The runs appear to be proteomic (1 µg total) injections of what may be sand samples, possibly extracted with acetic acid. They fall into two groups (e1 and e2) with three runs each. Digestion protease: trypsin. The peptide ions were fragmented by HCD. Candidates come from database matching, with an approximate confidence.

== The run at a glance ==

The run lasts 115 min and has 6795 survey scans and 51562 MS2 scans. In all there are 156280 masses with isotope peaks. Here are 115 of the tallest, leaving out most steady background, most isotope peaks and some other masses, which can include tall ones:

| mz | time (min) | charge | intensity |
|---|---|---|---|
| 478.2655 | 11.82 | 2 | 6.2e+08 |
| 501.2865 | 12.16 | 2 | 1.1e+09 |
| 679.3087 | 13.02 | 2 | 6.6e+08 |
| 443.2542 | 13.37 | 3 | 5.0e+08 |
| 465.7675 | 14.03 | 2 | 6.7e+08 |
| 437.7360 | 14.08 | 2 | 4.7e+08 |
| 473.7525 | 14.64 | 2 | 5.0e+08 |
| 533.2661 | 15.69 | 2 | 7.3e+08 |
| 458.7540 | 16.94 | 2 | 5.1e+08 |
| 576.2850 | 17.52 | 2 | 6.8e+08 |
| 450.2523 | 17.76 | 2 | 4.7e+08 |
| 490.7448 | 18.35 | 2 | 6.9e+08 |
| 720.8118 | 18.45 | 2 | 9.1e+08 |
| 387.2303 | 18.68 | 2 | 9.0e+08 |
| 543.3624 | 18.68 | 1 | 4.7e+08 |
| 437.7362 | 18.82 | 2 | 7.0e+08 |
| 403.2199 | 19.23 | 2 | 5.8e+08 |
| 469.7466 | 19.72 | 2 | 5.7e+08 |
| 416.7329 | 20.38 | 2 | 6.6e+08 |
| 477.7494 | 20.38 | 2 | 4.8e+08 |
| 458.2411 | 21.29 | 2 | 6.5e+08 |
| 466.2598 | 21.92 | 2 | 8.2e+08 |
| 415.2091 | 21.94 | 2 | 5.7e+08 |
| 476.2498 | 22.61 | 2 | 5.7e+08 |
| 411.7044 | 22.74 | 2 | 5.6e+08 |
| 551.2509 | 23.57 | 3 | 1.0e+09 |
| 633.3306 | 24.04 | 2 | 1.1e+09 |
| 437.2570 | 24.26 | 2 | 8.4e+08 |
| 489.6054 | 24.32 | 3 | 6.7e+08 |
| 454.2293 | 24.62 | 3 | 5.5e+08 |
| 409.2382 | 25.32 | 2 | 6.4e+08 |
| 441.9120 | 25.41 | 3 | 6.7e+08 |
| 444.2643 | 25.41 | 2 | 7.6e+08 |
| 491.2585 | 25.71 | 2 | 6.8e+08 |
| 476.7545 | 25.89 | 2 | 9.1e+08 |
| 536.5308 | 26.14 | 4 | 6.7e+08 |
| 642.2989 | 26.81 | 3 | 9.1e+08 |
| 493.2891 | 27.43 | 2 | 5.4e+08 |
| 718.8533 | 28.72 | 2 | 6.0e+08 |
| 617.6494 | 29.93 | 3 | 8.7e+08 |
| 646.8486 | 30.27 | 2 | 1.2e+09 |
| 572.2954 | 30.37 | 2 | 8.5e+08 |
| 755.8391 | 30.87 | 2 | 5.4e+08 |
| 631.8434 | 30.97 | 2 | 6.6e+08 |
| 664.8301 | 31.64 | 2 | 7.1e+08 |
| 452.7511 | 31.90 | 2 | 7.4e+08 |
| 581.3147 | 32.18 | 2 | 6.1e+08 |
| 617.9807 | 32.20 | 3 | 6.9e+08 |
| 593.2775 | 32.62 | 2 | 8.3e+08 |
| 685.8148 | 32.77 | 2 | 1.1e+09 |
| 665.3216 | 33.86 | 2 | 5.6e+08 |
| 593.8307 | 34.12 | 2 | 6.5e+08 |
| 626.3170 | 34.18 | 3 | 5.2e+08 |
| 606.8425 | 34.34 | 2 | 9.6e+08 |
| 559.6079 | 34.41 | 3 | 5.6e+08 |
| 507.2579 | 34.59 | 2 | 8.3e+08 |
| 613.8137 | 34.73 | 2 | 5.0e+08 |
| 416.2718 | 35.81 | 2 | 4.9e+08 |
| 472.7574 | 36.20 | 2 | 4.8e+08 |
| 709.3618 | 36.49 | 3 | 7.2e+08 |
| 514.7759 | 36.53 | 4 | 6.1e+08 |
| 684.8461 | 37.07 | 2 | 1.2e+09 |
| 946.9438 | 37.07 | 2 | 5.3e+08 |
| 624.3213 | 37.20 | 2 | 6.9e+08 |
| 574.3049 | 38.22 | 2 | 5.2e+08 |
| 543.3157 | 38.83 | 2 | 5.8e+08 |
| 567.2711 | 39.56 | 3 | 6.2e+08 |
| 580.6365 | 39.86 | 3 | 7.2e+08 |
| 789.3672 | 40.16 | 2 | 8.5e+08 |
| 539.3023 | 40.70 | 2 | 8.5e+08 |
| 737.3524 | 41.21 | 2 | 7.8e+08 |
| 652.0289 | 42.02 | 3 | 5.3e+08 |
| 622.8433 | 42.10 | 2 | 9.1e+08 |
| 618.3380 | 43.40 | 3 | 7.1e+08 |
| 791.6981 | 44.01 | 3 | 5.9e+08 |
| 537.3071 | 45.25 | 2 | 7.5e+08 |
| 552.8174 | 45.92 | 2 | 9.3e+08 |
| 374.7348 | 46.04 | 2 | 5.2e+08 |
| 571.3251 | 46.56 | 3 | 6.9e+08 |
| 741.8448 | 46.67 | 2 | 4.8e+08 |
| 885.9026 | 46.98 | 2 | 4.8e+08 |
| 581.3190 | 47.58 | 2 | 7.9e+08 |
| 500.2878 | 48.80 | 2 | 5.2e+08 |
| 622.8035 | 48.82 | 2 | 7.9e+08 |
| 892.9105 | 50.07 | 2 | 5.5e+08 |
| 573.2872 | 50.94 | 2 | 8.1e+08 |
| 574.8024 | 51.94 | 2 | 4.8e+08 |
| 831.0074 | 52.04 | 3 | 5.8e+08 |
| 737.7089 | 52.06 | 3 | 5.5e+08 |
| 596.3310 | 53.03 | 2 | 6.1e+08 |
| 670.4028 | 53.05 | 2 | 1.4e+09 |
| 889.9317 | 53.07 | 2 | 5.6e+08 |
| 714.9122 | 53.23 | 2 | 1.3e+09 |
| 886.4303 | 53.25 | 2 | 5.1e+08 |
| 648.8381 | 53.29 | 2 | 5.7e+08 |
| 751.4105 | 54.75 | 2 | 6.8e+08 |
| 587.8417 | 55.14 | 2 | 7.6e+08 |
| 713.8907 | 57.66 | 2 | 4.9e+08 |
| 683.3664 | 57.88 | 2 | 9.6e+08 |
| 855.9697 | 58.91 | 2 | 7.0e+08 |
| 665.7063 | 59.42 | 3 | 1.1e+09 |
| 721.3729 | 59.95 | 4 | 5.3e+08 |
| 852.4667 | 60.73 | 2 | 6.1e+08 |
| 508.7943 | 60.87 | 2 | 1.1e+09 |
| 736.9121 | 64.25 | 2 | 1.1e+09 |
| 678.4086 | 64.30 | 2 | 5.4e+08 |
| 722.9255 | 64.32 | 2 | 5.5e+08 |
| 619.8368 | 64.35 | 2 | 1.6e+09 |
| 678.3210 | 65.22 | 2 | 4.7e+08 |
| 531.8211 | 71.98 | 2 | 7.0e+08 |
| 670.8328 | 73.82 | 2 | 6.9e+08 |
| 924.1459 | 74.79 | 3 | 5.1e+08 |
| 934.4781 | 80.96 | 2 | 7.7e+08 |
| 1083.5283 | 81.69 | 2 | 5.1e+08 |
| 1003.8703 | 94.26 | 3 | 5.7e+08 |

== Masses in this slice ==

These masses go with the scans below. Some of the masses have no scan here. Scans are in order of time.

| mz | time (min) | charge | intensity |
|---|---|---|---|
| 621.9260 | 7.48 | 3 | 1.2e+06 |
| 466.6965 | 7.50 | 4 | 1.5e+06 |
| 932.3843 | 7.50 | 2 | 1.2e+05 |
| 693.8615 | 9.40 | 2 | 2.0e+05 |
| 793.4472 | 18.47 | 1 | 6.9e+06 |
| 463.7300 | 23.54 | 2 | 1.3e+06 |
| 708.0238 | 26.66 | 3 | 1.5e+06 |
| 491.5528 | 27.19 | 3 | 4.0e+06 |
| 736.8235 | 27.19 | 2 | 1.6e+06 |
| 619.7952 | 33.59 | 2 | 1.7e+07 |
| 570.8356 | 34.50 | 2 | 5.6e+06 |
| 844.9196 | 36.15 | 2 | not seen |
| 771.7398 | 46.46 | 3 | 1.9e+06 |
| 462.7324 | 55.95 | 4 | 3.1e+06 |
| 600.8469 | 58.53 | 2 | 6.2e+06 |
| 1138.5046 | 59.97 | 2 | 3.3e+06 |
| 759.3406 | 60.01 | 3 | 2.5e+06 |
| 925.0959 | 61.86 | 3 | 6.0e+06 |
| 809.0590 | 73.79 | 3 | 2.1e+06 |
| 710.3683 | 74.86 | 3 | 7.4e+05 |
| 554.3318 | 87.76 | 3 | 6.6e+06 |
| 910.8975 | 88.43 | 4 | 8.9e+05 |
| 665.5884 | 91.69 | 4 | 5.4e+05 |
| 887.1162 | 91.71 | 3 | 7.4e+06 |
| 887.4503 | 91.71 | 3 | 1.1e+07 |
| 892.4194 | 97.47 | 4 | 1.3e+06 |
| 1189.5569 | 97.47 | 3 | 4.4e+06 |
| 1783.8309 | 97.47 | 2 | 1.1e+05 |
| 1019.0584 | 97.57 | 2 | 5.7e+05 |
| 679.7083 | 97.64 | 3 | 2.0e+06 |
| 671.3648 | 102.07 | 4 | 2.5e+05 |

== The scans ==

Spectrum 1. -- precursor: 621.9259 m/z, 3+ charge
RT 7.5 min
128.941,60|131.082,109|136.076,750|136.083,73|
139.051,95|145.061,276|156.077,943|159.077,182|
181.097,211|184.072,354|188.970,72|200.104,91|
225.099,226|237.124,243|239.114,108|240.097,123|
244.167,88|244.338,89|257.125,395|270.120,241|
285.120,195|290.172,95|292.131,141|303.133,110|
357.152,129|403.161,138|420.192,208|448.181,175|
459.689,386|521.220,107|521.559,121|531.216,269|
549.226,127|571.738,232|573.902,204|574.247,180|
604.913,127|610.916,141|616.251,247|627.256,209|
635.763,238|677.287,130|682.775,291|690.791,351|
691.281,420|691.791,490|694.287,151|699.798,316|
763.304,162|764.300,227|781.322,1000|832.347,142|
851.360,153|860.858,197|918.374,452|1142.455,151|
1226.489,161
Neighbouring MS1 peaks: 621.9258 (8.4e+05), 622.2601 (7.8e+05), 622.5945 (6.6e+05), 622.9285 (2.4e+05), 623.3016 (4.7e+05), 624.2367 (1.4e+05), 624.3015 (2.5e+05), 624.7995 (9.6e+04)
Peptide call: GSGTYQQSHHSYSSSNH
Certainty: 99%
Labelled peaks: 131.08 -> int GT-CO; 136.08 -> imm Y; 145.06 -> b2; 156.08 -> y1; 159.08 -> int GT; 184.07 -> b3-H2O; 225.10 -> int SH; 257.13 -> int QQ; 270.12 -> y2; 285.12 -> b4-H2O; 292.13 -> int YQ; 303.13 -> b4; 357.15 -> y3; 420.19 -> int YQQ; 448.18 -> b5-H2O; 459.69 -> y8^2; 531.22 -> y5; 571.74 -> y10^2; 616.25 -> precursor-NH3^3; 627.26 -> y11-NH3^2; 635.76 -> y11^2; 690.79 -> y12-H2O^2; 691.28 -> y12-NH3^2; 694.29 -> y6; 699.80 -> y12^2; 763.30 -> y7-H2O; 764.30 -> y7-NH3; 781.32 -> y7; 851.36 -> y15-H2O^2; 918.37 -> y8; 1142.46 -> y10

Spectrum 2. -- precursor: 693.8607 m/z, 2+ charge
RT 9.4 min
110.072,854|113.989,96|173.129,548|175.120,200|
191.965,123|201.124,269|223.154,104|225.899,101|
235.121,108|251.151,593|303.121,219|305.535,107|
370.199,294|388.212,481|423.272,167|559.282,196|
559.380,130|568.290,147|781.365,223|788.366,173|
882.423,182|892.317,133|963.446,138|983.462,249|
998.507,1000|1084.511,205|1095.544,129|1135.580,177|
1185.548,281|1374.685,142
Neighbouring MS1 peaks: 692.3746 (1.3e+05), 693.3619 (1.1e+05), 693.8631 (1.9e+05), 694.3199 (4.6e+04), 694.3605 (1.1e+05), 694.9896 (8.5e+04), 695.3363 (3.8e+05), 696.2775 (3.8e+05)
Peptide call: LHHPLYSHPER selected as M+1
Certainty: 80%
Other candidates: something else (prob. 20%)
Labelled peaks: 110.07 -> imm H; 175.12 -> y1; 223.15 -> a2; 235.12 -> int HP; 251.15 -> b2; 370.20 -> b3-H2O; 388.21 -> b3; 559.28 -> y9-H2O^2; 568.29 -> y9^2; 788.37 -> y6; 998.51 -> y8; 1135.58 -> y9

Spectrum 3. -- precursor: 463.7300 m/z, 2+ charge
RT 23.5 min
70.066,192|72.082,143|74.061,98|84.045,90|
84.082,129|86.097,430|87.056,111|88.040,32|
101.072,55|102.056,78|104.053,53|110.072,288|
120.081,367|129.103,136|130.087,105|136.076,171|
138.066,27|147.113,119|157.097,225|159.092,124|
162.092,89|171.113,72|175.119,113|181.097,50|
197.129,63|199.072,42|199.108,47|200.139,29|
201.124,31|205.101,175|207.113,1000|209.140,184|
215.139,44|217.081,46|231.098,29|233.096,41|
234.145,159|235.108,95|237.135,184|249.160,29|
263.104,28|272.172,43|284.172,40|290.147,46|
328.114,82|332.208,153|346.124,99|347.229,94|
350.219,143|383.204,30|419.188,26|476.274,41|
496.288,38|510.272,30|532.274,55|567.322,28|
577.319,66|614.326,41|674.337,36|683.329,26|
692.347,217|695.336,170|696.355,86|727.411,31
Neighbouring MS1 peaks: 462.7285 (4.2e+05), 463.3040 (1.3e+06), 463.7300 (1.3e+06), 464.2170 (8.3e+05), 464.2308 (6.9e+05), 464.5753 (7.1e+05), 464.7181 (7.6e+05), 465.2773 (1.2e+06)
Peptide call: SFDTELSK
Certainty: 99%
Labelled peaks: 74.06 -> imm T; 84.05 -> imm E-H2O; 84.08 -> imm K-NH3; 86.10 -> imm L/I; 88.04 -> imm D; 102.06 -> imm E; 120.08 -> imm F; 129.10 -> y1-H2O; 130.09 -> y1-NH3; 147.11 -> y1; 207.11 -> a2; 234.15 -> y2; 235.11 -> b2; 328.11 -> int DTE-H2O; 346.12 -> int DTE; 347.23 -> y3; 476.27 -> y4; 577.32 -> y5; 674.34 -> y6-H2O; 692.35 -> y6

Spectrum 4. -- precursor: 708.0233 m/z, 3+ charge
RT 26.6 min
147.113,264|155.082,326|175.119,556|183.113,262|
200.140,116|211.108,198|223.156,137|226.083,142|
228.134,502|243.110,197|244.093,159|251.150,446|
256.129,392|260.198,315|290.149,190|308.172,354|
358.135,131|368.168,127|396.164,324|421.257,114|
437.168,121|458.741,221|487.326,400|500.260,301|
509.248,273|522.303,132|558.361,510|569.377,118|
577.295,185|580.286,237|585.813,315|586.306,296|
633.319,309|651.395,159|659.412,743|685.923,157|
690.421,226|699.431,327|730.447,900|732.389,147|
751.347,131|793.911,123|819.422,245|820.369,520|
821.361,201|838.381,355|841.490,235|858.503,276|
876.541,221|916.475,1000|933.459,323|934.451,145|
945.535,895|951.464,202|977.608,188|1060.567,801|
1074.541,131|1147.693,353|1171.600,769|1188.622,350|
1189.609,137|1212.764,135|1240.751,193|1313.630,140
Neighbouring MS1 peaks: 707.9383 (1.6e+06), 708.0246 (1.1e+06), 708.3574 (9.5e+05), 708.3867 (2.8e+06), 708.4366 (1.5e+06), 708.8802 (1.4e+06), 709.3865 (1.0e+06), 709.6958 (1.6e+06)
Peptide call: SNGHIANGSIPGTPSVAQESAK
Certainty: 99%
Labelled peaks: 147.11 -> y1; 200.14 -> y2-H2O; 243.11 -> int ANG; 256.13 -> int PGT; 308.17 -> int GHI; 368.17 -> a4; 396.16 -> b4; 458.74 -> y9^2; 500.26 -> y10-H2O^2; 509.25 -> b5; 577.30 -> y12-H2O^2; 580.29 -> b6; 586.31 -> y12^2; 633.32 -> y6; 732.39 -> y7; 751.35 -> b8; 819.42 -> y8; 820.37 -> b9-H2O; 821.36 -> b9-NH3; 838.38 -> b9; 916.48 -> y9; 933.46 -> b10-H2O; 951.46 -> b10; 1074.54 -> y11; 1171.60 -> y12
Likely also present: LNQDSQATAGGILK, charge 2, m/z 708.38; its peaks: 228.13 -> b2; 260.20 -> y2; 487.33 -> y5; 558.36 -> y6; 659.41 -> y7; 730.45 -> y8; 858.50 -> y9; 945.54 -> y10; 1060.57 -> y11; 1188.62 -> y12

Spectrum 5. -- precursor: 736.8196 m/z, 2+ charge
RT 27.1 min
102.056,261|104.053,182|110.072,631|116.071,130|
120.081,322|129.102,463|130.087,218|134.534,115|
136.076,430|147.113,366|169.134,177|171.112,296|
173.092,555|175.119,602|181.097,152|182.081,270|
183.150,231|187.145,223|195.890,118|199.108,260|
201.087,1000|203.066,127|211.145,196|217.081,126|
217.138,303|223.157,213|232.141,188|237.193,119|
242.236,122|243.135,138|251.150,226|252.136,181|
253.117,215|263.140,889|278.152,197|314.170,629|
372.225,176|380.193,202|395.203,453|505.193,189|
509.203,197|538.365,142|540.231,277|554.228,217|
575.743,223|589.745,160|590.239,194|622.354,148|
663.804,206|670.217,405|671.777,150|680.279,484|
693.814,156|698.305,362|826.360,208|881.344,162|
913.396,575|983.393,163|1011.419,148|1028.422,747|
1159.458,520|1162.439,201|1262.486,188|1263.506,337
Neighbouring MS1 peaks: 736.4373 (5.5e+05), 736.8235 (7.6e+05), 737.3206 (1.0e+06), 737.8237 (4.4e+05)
Peptide call: AELMDSQTSDYGR
Certainty: 99%
Labelled peaks: 102.06 -> imm E; 104.05 -> imm M; 136.08 -> imm Y; 173.09 -> a2; 175.12 -> y1; 201.09 -> b2; 232.14 -> y2; 314.17 -> b3; 395.20 -> y3; 698.31 -> y6; 826.36 -> y7; 913.40 -> y8; 1028.42 -> y9; 1159.46 -> y10

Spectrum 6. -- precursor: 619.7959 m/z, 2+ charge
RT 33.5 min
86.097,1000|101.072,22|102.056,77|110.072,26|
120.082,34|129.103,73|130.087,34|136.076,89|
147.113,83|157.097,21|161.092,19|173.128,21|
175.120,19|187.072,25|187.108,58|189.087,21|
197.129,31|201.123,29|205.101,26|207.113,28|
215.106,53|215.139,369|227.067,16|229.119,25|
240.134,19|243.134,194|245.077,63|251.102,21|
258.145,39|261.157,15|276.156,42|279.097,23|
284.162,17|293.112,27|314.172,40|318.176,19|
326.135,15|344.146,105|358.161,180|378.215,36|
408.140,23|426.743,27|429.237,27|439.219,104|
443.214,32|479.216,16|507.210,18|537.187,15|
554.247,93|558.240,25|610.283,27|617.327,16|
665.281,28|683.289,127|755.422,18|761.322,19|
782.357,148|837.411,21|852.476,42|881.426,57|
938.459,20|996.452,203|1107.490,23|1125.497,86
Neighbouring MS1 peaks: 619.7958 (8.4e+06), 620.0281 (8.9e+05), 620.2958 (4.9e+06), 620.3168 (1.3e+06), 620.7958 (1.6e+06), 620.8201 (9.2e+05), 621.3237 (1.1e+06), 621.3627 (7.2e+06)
Peptide call: IEDVVEDYEK
Certainty: 99%
Labelled peaks: 86.10 -> imm L/I; 102.06 -> imm E; 129.10 -> y1-H2O; 130.09 -> y1-NH3; 136.08 -> imm Y; 147.11 -> y1; 201.12 -> int VE-CO; 215.14 -> a2; 227.07 -> int ED-H2O; 229.12 -> int VE; 243.13 -> b2; 245.08 -> int ED; 251.10 -> int DY-CO; 258.15 -> y2-H2O; 276.16 -> y2; 279.10 -> int DY; 293.11 -> int YE; 314.17 -> int DVV; 326.14 -> int EDV-H2O; 344.15 -> int EDV; 358.16 -> b3; 408.14 -> int EDY; 439.22 -> y3; 443.21 -> int EDVV; 507.21 -> int VEDY; 537.19 -> int EDYE; 554.25 -> y4; 665.28 -> y5-H2O; 683.29 -> y5; 782.36 -> y6; 881.43 -> y7; 996.45 -> y8; 1107.49 -> y9-H2O; 1125.50 -> y9

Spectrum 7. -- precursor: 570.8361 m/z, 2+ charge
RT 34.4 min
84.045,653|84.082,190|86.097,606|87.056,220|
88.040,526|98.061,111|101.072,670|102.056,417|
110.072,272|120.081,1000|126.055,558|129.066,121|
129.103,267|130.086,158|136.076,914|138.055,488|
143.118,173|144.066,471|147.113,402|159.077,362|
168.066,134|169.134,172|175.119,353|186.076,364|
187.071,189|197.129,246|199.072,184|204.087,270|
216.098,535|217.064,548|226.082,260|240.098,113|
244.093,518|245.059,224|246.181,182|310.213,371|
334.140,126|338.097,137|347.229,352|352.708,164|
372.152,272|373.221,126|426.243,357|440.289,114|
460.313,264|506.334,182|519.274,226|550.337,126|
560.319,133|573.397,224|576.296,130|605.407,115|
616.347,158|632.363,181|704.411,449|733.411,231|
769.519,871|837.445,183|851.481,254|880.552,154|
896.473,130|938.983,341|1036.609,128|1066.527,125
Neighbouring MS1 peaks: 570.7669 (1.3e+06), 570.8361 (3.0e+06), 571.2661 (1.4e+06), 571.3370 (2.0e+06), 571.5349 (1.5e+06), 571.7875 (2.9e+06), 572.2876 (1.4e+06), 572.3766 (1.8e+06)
Peptide call: NEQPVLLTVK
Certainty: 99%
Labelled peaks: 84.05 -> imm E-H2O; 84.08 -> imm K-NH3; 86.10 -> imm L/I; 87.06 -> a1; 101.07 -> imm Q; 102.06 -> imm E; 129.10 -> y1-H2O; 130.09 -> y1-NH3; 147.11 -> y1; 216.10 -> a2; 226.08 -> b2-H2O; 244.09 -> b2; 246.18 -> y2; 310.21 -> int PVL; 347.23 -> y3; 372.15 -> b3; 440.29 -> y8-H2O^2; 460.31 -> y4; 573.40 -> y5; 769.52 -> y7; 880.55 -> y8-NH3

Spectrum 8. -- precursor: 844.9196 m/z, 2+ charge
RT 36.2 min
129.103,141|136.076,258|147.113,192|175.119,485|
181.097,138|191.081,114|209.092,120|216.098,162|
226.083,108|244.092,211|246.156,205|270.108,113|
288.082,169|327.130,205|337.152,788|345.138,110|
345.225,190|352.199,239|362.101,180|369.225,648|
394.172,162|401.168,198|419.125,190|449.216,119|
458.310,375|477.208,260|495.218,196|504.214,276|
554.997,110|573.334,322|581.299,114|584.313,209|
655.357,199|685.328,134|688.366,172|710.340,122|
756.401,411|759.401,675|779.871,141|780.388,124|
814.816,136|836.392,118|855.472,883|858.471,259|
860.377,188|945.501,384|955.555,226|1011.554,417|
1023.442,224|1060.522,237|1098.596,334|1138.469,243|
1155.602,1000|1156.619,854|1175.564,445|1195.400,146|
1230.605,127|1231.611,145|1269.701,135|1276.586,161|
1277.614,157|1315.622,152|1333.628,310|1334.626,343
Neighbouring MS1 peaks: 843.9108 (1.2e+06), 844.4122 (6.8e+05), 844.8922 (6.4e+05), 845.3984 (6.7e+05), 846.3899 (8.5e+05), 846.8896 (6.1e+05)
Peptide call: MDDGLGSGVVTASQPPR selected as M+2
Certainty: 99%
Labelled peaks: 175.12 -> y1; 288.08 -> int DDG; 352.20 -> y3-NH3; 362.10 -> b3; 369.23 -> y3; 401.17 -> int DDGL; 419.13 -> b4; 584.31 -> y5; 655.36 -> y6; 756.40 -> y7; 855.47 -> y8; 1011.55 -> y10; 1098.60 -> y11; 1155.60 -> y12

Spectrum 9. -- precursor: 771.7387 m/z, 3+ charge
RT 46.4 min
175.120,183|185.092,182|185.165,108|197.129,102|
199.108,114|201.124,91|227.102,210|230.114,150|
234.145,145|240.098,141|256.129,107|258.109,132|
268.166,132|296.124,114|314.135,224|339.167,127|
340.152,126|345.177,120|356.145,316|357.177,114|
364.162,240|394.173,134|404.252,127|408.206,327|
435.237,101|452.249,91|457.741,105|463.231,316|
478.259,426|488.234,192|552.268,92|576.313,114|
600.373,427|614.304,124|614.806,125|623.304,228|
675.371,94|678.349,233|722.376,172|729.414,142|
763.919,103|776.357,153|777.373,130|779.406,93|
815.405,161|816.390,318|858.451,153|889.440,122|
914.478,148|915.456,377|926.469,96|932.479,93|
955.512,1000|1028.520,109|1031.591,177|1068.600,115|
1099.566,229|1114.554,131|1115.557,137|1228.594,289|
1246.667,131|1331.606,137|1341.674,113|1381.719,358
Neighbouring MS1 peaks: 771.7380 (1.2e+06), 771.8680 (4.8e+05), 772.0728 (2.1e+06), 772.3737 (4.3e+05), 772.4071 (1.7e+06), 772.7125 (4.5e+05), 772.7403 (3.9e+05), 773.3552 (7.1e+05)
Peptide call: QEVLPEHVPSEIPEEPVAVSK
Certainty: 99%
Labelled peaks: 185.09 -> int PS; 197.13 -> int VP; 199.11 -> int PE-CO; 227.10 -> int PE; 230.11 -> a2; 234.15 -> y2; 240.10 -> b2-H2O; 258.11 -> b2; 268.17 -> int PVA; 296.12 -> int PSE-H2O; 314.14 -> int PSE; 339.17 -> b3-H2O; 340.15 -> b3-NH3; 356.15 -> int PEE; 357.18 -> b3; 364.16 -> int PEH; 404.25 -> y4; 408.21 -> b7-H2O^2; 452.25 -> b4-H2O; 457.74 -> b8-H2O^2; 463.23 -> int PEHV; 478.26 -> y9^2; 552.27 -> int PEEPV; 600.37 -> y6; 614.30 -> b11-H2O^2; 614.81 -> b11-H2O^2+i; 623.30 -> b11^2; 678.35 -> b6-H2O; 729.41 -> y7; 815.41 -> b7-H2O; 816.39 -> b7-NH3; 858.45 -> y8; 914.48 -> b8-H2O; 915.46 -> b8-NH3; 932.48 -> b8; 955.51 -> y9; 1068.60 -> y10; 1228.59 -> b11-NH3; 1341.67 -> b12-NH3; 1381.72 -> y13

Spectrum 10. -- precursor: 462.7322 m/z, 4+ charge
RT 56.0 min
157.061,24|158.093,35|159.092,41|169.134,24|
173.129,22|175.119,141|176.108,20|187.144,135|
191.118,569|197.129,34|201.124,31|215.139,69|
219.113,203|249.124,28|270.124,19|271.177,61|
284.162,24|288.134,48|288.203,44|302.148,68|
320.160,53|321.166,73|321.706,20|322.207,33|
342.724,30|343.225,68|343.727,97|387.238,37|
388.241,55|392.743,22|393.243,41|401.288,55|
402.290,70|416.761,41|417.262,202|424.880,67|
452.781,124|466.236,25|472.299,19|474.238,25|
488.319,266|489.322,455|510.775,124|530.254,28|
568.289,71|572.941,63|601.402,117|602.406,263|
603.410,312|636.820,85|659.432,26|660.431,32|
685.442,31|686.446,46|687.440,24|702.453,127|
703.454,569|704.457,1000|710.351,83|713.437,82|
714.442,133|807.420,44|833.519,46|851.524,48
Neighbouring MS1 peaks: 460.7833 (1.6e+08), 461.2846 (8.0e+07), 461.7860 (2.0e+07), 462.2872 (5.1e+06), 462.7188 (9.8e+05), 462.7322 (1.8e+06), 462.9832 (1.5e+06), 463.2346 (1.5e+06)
Peptide call: IEWFHDGRPLMFGSR
Certainty: 90%
Labelled peaks: 158.09 -> y1-NH3; 159.09 -> imm W; 175.12 -> y1; 215.14 -> a2; 302.15 -> y3-NH3; 424.88 -> y11^3; 466.24 -> y4; 510.78 -> y9^2; 568.29 -> y10^2; 636.82 -> y11^2; 807.42 -> y7

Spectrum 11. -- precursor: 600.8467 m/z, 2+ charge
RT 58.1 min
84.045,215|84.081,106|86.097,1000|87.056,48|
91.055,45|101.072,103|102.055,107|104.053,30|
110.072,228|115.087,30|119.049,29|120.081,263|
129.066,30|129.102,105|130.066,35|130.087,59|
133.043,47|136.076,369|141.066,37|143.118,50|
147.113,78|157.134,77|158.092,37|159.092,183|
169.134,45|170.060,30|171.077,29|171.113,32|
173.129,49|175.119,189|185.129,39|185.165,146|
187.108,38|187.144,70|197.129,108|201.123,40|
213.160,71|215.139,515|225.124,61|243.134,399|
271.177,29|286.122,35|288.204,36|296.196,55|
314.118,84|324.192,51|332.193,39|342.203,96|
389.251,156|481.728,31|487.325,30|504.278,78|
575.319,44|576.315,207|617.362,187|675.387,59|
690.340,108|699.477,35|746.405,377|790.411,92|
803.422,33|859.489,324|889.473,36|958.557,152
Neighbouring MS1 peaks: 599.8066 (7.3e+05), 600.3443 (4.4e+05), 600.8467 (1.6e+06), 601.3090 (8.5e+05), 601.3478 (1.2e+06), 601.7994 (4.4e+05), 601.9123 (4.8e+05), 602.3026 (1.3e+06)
Peptide call: ELVIELDTLR
Certainty: 99%
Labelled peaks: 84.05 -> imm E-H2O; 86.10 -> imm L/I; 102.06 -> a1; 158.09 -> y1-NH3; 175.12 -> y1; 185.17 -> int LV-CO; 213.16 -> int LV; 215.14 -> a2; 225.12 -> b2-H2O; 243.13 -> b2; 271.18 -> y2-NH3; 288.20 -> y2; 324.19 -> b3-H2O; 342.20 -> b3; 389.25 -> y3; 504.28 -> y4; 617.36 -> y5; 746.41 -> y6; 859.49 -> y7; 958.56 -> y8

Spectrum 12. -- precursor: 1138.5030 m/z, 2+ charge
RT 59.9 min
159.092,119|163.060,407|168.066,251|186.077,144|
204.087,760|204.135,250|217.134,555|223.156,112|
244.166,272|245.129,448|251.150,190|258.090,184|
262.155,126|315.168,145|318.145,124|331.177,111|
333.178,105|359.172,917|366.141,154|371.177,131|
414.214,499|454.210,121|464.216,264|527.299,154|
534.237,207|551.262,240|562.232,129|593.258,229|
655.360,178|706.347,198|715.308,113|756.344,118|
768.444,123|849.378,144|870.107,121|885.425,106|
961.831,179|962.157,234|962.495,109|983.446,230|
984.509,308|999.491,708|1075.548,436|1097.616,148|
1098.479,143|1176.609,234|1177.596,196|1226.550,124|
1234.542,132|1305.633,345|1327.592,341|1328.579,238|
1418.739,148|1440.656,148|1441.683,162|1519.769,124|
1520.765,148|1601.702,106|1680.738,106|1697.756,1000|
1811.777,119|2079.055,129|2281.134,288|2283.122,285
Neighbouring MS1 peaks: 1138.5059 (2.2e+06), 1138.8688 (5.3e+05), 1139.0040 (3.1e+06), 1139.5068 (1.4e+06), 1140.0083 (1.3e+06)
Peptide call: GYPFNPC[Carbamidomethyl]LTQDNYLEMEGK
Certainty: 99%
Labelled peaks: 204.14 -> y2; 315.17 -> y3-H2O; 318.15 -> b3; 333.18 -> y3; 359.17 -> int PFN; 371.18 -> int PC[Carbamidomethyl]L; 464.22 -> y4; 562.23 -> b5-NH3; 593.26 -> y5; 706.35 -> y6; 715.31 -> int PC[Carbamidomethyl]LTQD; 849.38 -> y14^2; 983.45 -> y8; 1098.48 -> y9; 1226.55 -> y10; 1327.59 -> y11; 1440.66 -> y12; 1680.74 -> y14-NH3; 1697.76 -> y14; 1811.78 -> y15

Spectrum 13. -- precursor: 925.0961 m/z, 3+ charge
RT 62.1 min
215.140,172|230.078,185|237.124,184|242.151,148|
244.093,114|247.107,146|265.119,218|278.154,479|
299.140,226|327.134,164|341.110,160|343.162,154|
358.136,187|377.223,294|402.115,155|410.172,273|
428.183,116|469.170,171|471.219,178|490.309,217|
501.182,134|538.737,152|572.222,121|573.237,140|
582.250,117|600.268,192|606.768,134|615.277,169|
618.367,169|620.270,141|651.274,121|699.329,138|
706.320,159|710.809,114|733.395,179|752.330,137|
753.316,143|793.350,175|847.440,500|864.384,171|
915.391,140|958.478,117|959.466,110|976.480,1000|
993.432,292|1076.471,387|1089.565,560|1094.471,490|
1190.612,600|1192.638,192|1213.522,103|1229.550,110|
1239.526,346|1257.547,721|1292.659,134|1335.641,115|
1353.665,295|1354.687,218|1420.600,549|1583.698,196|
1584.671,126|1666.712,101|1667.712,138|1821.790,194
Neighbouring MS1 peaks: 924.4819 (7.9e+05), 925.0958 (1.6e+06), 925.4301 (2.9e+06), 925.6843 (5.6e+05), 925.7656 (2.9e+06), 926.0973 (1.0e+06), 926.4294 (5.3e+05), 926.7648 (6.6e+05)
Peptide call: LNDPEHSAETYYYTIENDQLVMK
Certainty: 99%
Labelled peaks: 215.14 -> int TI; 230.08 -> int ND; 237.12 -> int TY-CO; 242.15 -> int QL; 244.09 -> int EN; 247.11 -> int TY-H2O; 265.12 -> int TY; 278.15 -> y2; 299.14 -> int YY-CO; 327.13 -> int YY; 343.16 -> b3; 358.14 -> int NDQ; 377.22 -> y3; 410.17 -> int TYY-H2O; 428.18 -> int TYY; 471.22 -> int NDQL; 490.31 -> y4; 538.74 -> b10-H2O^2; 618.37 -> y5; 620.27 -> b11-H2O^2; 651.27 -> int PEHSAE; 706.32 -> b6; 710.81 -> b12^2; 733.40 -> y6; 793.35 -> b7; 847.44 -> y7; 864.38 -> b8; 958.48 -> y8-H2O; 959.47 -> y8-NH3; 976.48 -> y8; 993.43 -> b9; 1076.47 -> b10-H2O; 1089.57 -> y9; 1094.47 -> b10; 1190.61 -> y10; 1229.55 -> a11; 1239.53 -> b11-H2O; 1257.55 -> b11; 1353.67 -> y11; 1420.60 -> b12; 1666.71 -> b14-H2O; 1667.71 -> b14-NH3

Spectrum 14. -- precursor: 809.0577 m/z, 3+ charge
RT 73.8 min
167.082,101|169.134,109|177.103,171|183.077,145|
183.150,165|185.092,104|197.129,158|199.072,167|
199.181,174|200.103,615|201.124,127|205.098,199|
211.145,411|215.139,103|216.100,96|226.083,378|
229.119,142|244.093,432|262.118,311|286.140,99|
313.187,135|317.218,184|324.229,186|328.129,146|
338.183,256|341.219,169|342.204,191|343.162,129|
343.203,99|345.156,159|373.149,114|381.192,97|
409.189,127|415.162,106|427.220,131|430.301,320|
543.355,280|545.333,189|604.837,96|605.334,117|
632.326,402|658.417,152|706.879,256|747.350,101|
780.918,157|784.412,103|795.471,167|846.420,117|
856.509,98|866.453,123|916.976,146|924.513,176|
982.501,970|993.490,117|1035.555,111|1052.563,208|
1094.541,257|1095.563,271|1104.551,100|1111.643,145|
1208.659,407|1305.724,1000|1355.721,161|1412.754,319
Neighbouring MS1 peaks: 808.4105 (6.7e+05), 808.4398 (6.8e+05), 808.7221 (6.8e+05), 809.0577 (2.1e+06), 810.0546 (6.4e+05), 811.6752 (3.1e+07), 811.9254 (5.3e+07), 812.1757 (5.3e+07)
Peptide call: unassigned
Some peaks fit a peptide that may have been co-isolated: ENFSDTGNFGFGVQEHIDLGIK, charge 3, m/z 808.73; its peaks: 244.09 -> b2; 317.22 -> y3; 430.30 -> y4; 545.33 -> y5; 658.42 -> y6; 795.47 -> y7; 924.51 -> y8; 1208.66 -> y11; 1412.75 -> y13

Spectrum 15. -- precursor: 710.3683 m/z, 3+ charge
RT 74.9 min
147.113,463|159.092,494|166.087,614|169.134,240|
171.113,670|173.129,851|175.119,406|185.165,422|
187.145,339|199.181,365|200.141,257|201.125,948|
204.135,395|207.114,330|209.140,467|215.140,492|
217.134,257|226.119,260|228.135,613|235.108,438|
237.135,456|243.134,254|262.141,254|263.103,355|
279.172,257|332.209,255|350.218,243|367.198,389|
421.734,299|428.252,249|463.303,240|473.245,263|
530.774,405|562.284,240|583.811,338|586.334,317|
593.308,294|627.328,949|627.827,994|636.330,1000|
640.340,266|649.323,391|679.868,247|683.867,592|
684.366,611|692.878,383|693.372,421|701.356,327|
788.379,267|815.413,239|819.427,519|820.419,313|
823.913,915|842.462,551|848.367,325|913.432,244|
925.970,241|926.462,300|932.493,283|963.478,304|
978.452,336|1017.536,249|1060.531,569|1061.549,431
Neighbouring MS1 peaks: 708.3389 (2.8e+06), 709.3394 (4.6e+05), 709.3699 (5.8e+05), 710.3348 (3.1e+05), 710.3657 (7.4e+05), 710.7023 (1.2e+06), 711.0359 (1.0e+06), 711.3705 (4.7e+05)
Peptide call: HVLIHNQPTSGSLFDFGLF
Certainty: 99%
Labelled peaks: 166.09 -> y1; 209.14 -> a2; 237.14 -> b2; 279.17 -> y2; 332.21 -> b3-H2O; 350.22 -> b3; 421.73 -> b7^2; 463.30 -> b4; 583.81 -> b11-H2O^2; 627.33 -> b12-H2O^2; 627.83 -> b12-NH3^2; 636.33 -> b12^2; 683.87 -> b13-H2O^2; 684.37 -> b13-NH3^2; 692.88 -> b13^2; 815.41 -> b15-NH3^2; 823.91 -> b15^2; 842.46 -> b7; 925.97 -> b17^2

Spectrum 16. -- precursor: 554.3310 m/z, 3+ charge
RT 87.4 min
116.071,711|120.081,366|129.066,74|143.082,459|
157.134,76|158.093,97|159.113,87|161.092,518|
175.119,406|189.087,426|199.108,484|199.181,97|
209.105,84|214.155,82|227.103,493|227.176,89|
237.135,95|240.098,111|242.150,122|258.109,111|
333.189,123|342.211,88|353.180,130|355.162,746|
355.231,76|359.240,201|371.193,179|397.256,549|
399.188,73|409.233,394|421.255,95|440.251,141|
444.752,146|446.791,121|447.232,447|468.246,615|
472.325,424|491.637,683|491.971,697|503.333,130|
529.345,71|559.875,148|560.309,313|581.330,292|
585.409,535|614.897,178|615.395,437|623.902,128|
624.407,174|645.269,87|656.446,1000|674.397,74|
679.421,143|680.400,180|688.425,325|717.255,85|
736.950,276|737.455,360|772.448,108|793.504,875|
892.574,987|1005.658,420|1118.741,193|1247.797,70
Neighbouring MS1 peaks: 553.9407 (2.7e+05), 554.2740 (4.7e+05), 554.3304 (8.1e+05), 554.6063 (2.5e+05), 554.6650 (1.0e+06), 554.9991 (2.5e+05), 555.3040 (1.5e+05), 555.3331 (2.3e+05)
Peptide call: STPEQLIVHALLALR
Certainty: 99%
Labelled peaks: 158.09 -> y1-NH3; 161.09 -> a2; 175.12 -> y1; 189.09 -> b2; 199.11 -> int TP; 199.18 -> int LI-CO; 209.11 -> int HA; 214.16 -> int QL-CO; 227.10 -> int PE; 227.18 -> int LI; 237.14 -> int VH; 240.10 -> int EQ-H2O; 242.15 -> int QL; 258.11 -> int EQ; 342.21 -> y3-NH3; 353.18 -> int EQL-H2O; 355.16 -> int PEQ; 359.24 -> y3; 371.19 -> int EQL; 397.26 -> y7^2; 421.26 -> int IVHA; 446.79 -> y8^2; 468.25 -> int PEQL; 472.33 -> y4; 491.64 -> y13^3; 491.97 -> y13^3+i; 503.33 -> y9^2; 559.88 -> y10^2; 581.33 -> int PEQLI; 585.41 -> y5; 615.40 -> y11-NH3^2; 623.90 -> y11^2; 624.41 -> y11^2+i; 656.45 -> y6; 679.42 -> y12-H2O^2; 680.40 -> int PEQLIV; 688.43 -> y12^2; 736.95 -> y13^2; 737.46 -> y13^2+i; 793.50 -> y7; 892.57 -> y8; 1005.66 -> y9; 1118.74 -> y10

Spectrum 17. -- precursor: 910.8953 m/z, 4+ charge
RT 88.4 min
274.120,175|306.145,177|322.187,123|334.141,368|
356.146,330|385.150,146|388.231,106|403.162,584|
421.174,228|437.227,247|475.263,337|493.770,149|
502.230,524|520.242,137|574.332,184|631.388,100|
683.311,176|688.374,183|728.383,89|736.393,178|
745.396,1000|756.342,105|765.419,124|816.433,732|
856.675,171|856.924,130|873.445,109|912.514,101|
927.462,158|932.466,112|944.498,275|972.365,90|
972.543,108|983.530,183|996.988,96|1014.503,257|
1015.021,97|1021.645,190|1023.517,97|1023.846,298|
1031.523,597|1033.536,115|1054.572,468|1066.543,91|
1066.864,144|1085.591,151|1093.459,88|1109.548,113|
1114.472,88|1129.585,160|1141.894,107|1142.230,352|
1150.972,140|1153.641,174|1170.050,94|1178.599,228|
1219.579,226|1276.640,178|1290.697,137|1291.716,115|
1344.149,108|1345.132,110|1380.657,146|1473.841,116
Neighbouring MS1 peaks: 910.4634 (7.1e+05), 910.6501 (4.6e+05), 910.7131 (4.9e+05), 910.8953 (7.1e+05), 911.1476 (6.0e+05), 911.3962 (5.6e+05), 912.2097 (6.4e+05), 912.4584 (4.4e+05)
Peptide call: unknown

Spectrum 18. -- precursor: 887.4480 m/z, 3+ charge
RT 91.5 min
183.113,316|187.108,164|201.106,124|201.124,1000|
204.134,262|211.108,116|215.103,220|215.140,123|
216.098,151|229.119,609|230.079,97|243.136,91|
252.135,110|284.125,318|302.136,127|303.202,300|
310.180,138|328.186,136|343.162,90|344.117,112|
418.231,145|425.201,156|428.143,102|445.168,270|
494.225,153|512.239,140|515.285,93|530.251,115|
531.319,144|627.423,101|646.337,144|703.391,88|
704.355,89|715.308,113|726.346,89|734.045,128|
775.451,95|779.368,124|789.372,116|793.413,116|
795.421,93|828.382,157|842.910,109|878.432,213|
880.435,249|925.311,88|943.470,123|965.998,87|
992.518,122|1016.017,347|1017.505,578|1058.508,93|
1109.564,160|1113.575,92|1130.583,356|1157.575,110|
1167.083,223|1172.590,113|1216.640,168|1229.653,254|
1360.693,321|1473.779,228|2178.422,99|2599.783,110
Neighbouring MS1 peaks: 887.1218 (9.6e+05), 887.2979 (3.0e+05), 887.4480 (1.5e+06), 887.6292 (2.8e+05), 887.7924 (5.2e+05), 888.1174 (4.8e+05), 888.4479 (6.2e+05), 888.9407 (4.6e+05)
Peptide call: EVVDSVTNN[Deamidated]DIIMVLHSFDLDVGK
Certainty: 40%
Other candidates: EVVDSVTN[Deamidated]NDIIMVLHSFDLDVGK (prob. 40%); EVVDSVTNNDIIMVLHSFDLDVGK selected as M+1 (prob. 10%)
Labelled peaks (first sequence): 187.11 -> y2-NH3; 201.11 -> y4-NH3^2; 201.12 -> a2; 204.13 -> y2; 211.11 -> b2-H2O; 215.10 -> int VD; 216.10 -> int TN; 229.12 -> b2; 230.08 -> int NN[Deamidated]; 284.13 -> int VDS-H2O; 302.14 -> int VDS; 303.20 -> y3; 310.18 -> b3-H2O; 328.19 -> b3; 418.23 -> y4; 425.20 -> b4-H2O; 512.24 -> b5-H2O; 530.25 -> b5; 531.32 -> y5; 646.34 -> y6; 793.41 -> y7; 880.44 -> y8; 966.00 -> y17^2; 1017.51 -> y9; 1109.56 -> y20^2; 1113.58 -> y10-NH3; 1130.58 -> y10; 1167.08 -> y21^2; 1229.65 -> y11; 1360.69 -> y12; 1473.78 -> y13

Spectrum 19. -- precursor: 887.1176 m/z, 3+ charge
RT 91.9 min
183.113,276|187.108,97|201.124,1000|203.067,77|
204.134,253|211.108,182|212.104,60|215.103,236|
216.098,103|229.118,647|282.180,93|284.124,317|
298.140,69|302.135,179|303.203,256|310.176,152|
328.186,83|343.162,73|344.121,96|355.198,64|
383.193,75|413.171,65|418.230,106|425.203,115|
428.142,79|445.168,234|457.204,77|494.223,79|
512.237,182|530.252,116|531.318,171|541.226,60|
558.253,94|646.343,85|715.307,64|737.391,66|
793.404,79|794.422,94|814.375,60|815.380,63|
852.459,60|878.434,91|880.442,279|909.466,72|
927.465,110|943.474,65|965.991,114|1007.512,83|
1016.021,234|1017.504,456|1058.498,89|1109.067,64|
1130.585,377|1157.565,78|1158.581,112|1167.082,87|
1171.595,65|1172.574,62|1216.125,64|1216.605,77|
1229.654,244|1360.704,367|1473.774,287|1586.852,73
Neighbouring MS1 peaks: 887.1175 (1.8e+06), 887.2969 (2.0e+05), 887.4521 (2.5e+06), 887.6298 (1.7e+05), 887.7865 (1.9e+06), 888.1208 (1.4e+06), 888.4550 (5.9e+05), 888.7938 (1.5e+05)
Peptide call: EVVDSVTNNDIIMVLHSFDLDVGK
Certainty: 99%
Labelled peaks: 187.11 -> y2-NH3; 201.12 -> a2; 203.07 -> int DS; 204.13 -> y2; 211.11 -> b2-H2O; 215.10 -> int VD; 216.10 -> int TN; 229.12 -> b2; 284.12 -> int VDS-H2O; 302.14 -> int VDS; 303.20 -> y3; 310.18 -> b3-H2O; 328.19 -> b3; 343.16 -> int NDI; 344.12 -> int NND; 418.23 -> y4; 425.20 -> b4-H2O; 445.17 -> int TNND; 457.20 -> int NNDI; 512.24 -> b5-H2O; 530.25 -> b5; 531.32 -> y5; 646.34 -> y6; 737.39 -> y13^2; 793.40 -> y7; 880.44 -> y8; 1007.51 -> b18^2; 1016.02 -> y18^2; 1017.50 -> y9; 1109.07 -> y20^2; 1130.59 -> y10; 1157.57 -> y21-H2O^2; 1216.13 -> y22^2; 1229.65 -> y11; 1360.70 -> y12; 1473.77 -> y13; 1586.85 -> y14

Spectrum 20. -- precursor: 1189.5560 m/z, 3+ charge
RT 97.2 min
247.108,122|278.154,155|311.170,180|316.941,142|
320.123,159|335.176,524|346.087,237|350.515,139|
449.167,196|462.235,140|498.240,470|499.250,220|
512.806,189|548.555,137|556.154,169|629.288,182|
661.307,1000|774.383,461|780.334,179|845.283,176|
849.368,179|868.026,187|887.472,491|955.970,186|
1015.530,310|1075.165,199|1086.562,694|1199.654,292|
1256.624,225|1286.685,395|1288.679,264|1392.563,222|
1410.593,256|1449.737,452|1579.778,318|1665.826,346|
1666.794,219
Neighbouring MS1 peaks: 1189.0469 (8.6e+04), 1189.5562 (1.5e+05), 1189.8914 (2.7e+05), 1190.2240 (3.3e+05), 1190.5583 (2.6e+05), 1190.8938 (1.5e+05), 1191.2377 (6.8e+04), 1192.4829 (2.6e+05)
Peptide call: EALSTYDSVDDDVLQSYSEYSLAQLIYYGMK
Certainty: 90%
Labelled peaks: 278.15 -> y2; 335.18 -> y3; 346.09 -> int DDD; 498.24 -> y4; 661.31 -> y5; 774.38 -> y6; 849.37 -> b8-H2O; 887.47 -> y7; 1015.53 -> y8; 1086.56 -> y9; 1199.65 -> y10; 1286.69 -> y11; 1410.59 -> b13; 1449.74 -> y12; 1665.83 -> y14

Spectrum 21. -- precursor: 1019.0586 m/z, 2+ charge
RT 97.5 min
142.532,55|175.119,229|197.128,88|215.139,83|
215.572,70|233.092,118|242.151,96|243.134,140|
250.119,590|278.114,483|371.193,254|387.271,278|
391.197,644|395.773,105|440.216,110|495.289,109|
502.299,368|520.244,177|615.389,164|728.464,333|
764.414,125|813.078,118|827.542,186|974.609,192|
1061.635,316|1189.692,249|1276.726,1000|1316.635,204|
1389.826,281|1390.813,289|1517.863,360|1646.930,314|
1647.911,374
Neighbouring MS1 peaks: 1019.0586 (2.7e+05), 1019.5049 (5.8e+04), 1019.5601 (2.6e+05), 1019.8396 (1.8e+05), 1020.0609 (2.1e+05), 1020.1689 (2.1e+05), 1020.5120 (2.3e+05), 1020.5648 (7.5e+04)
Peptide call: NYLEQLSQSFVLLDIVR
Certainty: 99%
Labelled peaks: 175.12 -> y1; 215.14 -> int LE-CO; 242.15 -> int QL; 243.13 -> int LE; 250.12 -> a2; 278.11 -> b2; 371.19 -> int LEQ; 387.27 -> y3; 391.20 -> b3; 502.30 -> y4; 520.24 -> b4; 615.39 -> y5; 728.46 -> y6; 827.54 -> y7; 974.61 -> y8; 1061.64 -> y9; 1189.69 -> y10; 1276.73 -> y11; 1389.83 -> y12; 1517.86 -> y13; 1646.93 -> y14

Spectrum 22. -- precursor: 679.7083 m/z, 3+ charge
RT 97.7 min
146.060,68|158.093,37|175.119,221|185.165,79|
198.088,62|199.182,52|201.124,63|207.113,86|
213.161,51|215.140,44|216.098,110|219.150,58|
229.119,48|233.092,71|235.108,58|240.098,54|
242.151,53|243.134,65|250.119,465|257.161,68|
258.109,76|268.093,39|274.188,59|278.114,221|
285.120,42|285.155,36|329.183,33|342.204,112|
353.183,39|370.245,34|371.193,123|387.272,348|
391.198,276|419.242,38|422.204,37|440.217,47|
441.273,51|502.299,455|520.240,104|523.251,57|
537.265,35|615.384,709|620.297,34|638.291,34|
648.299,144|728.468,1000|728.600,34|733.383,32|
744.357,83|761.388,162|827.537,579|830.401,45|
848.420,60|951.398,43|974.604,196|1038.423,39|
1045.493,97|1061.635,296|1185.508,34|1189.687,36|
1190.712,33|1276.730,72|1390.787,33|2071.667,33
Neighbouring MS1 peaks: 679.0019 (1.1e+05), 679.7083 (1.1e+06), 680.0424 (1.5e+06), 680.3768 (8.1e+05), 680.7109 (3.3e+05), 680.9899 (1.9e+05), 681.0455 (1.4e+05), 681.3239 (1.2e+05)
Same neutral mass as scan 21, at another charge and at about the same time. The peaks in common include scan 21's y4, y5, y6, y7, y8, y9, y10 and y11.
Peptide call: NYLEQLSQSFVLLDIVR
Certainty: 99%
Labelled peaks: 158.09 -> y1-NH3; 175.12 -> y1; 185.17 -> int VL-CO; 198.09 -> int SQ-H2O; 201.12 -> int LS; 207.11 -> int SF-CO; 213.16 -> int VL; 215.14 -> int LE-CO; 216.10 -> int SQ; 229.12 -> int LD; 235.11 -> int SF; 240.10 -> int EQ-H2O; 242.15 -> int QL; 243.13 -> int LE; 250.12 -> a2; 257.16 -> y2-NH3; 258.11 -> int EQ; 274.19 -> y2; 278.11 -> b2; 329.18 -> int QLS; 342.20 -> int LLD; 353.18 -> int LEQ-H2O; 370.25 -> y3-NH3; 371.19 -> int LEQ; 387.27 -> y3; 391.20 -> b3; 441.27 -> int VLLD; 502.30 -> y4; 520.24 -> b4; 615.38 -> y5; 648.30 -> b5; 728.47 -> y6; 744.36 -> b6-NH3; 761.39 -> b6; 827.54 -> y7; 830.40 -> b7-H2O; 848.42 -> b7; 974.60 -> y8; 1045.49 -> b9-H2O; 1061.64 -> y9; 1189.69 -> y10; 1276.73 -> y11

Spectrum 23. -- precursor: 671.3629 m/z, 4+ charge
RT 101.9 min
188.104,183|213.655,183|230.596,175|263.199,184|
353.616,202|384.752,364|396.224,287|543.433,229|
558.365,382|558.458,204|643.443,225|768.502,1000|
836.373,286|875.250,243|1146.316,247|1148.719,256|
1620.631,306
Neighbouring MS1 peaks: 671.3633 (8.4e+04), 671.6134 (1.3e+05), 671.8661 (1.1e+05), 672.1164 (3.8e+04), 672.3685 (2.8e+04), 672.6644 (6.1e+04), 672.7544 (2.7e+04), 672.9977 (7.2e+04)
Peptide call: no confident match

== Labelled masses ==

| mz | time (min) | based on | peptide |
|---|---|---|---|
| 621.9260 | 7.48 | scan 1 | GSGTYQQSHHSYSSSNH |
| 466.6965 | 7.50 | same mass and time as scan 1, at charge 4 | GSGTYQQSHHSYSSSNH |
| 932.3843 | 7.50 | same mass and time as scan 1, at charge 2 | GSGTYQQSHHSYSSSNH |
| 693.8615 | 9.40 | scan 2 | LHHPLYSHPER selected as M+1 (uncertain) |
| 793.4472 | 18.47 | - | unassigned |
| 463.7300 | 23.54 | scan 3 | SFDTELSK |
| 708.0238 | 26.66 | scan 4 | SNGHIANGSIPGTPSVAQESAK |
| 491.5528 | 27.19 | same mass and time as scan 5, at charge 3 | AELMDSQTSDYGR |
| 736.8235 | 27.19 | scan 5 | AELMDSQTSDYGR |
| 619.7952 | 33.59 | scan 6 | IEDVVEDYEK |
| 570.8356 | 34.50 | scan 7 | NEQPVLLTVK |
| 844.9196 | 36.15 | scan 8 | MDDGLGSGVVTASQPPR selected as M+2 |
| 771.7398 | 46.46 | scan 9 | QEVLPEHVPSEIPEEPVAVSK |
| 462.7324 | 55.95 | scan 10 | IEWFHDGRPLMFGSR |
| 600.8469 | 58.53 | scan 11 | ELVIELDTLR |
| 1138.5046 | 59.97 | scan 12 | GYPFNPC[Carbamidomethyl]LTQDNYLEMEGK |
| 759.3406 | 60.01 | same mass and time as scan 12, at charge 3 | GYPFNPC[Carbamidomethyl]LTQDNYLEMEGK |
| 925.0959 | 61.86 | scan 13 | LNDPEHSAETYYYTIENDQLVMK |
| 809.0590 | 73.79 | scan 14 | unassigned |
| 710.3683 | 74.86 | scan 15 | HVLIHNQPTSGSLFDFGLF |
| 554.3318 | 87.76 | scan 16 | STPEQLIVHALLALR |
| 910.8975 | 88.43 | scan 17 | unassigned |
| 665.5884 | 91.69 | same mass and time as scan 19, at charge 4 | EVVDSVTNNDIIMVLHSFDLDVGK |
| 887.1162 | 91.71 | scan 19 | EVVDSVTNNDIIMVLHSFDLDVGK |
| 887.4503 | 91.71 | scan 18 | EVVDSVTNN[Deamidated]DIIMVLHSFDLDVGK (modification uncertain) |
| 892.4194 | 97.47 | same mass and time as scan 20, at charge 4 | EALSTYDSVDDDVLQSYSEYSLAQLIYYGMK |
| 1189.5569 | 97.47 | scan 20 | EALSTYDSVDDDVLQSYSEYSLAQLIYYGMK |
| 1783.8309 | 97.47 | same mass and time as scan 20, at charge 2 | EALSTYDSVDDDVLQSYSEYSLAQLIYYGMK |
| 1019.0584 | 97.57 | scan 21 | NYLEQLSQSFVLLDIVR |
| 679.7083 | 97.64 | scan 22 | NYLEQLSQSFVLLDIVR |
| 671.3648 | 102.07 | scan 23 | unassigned |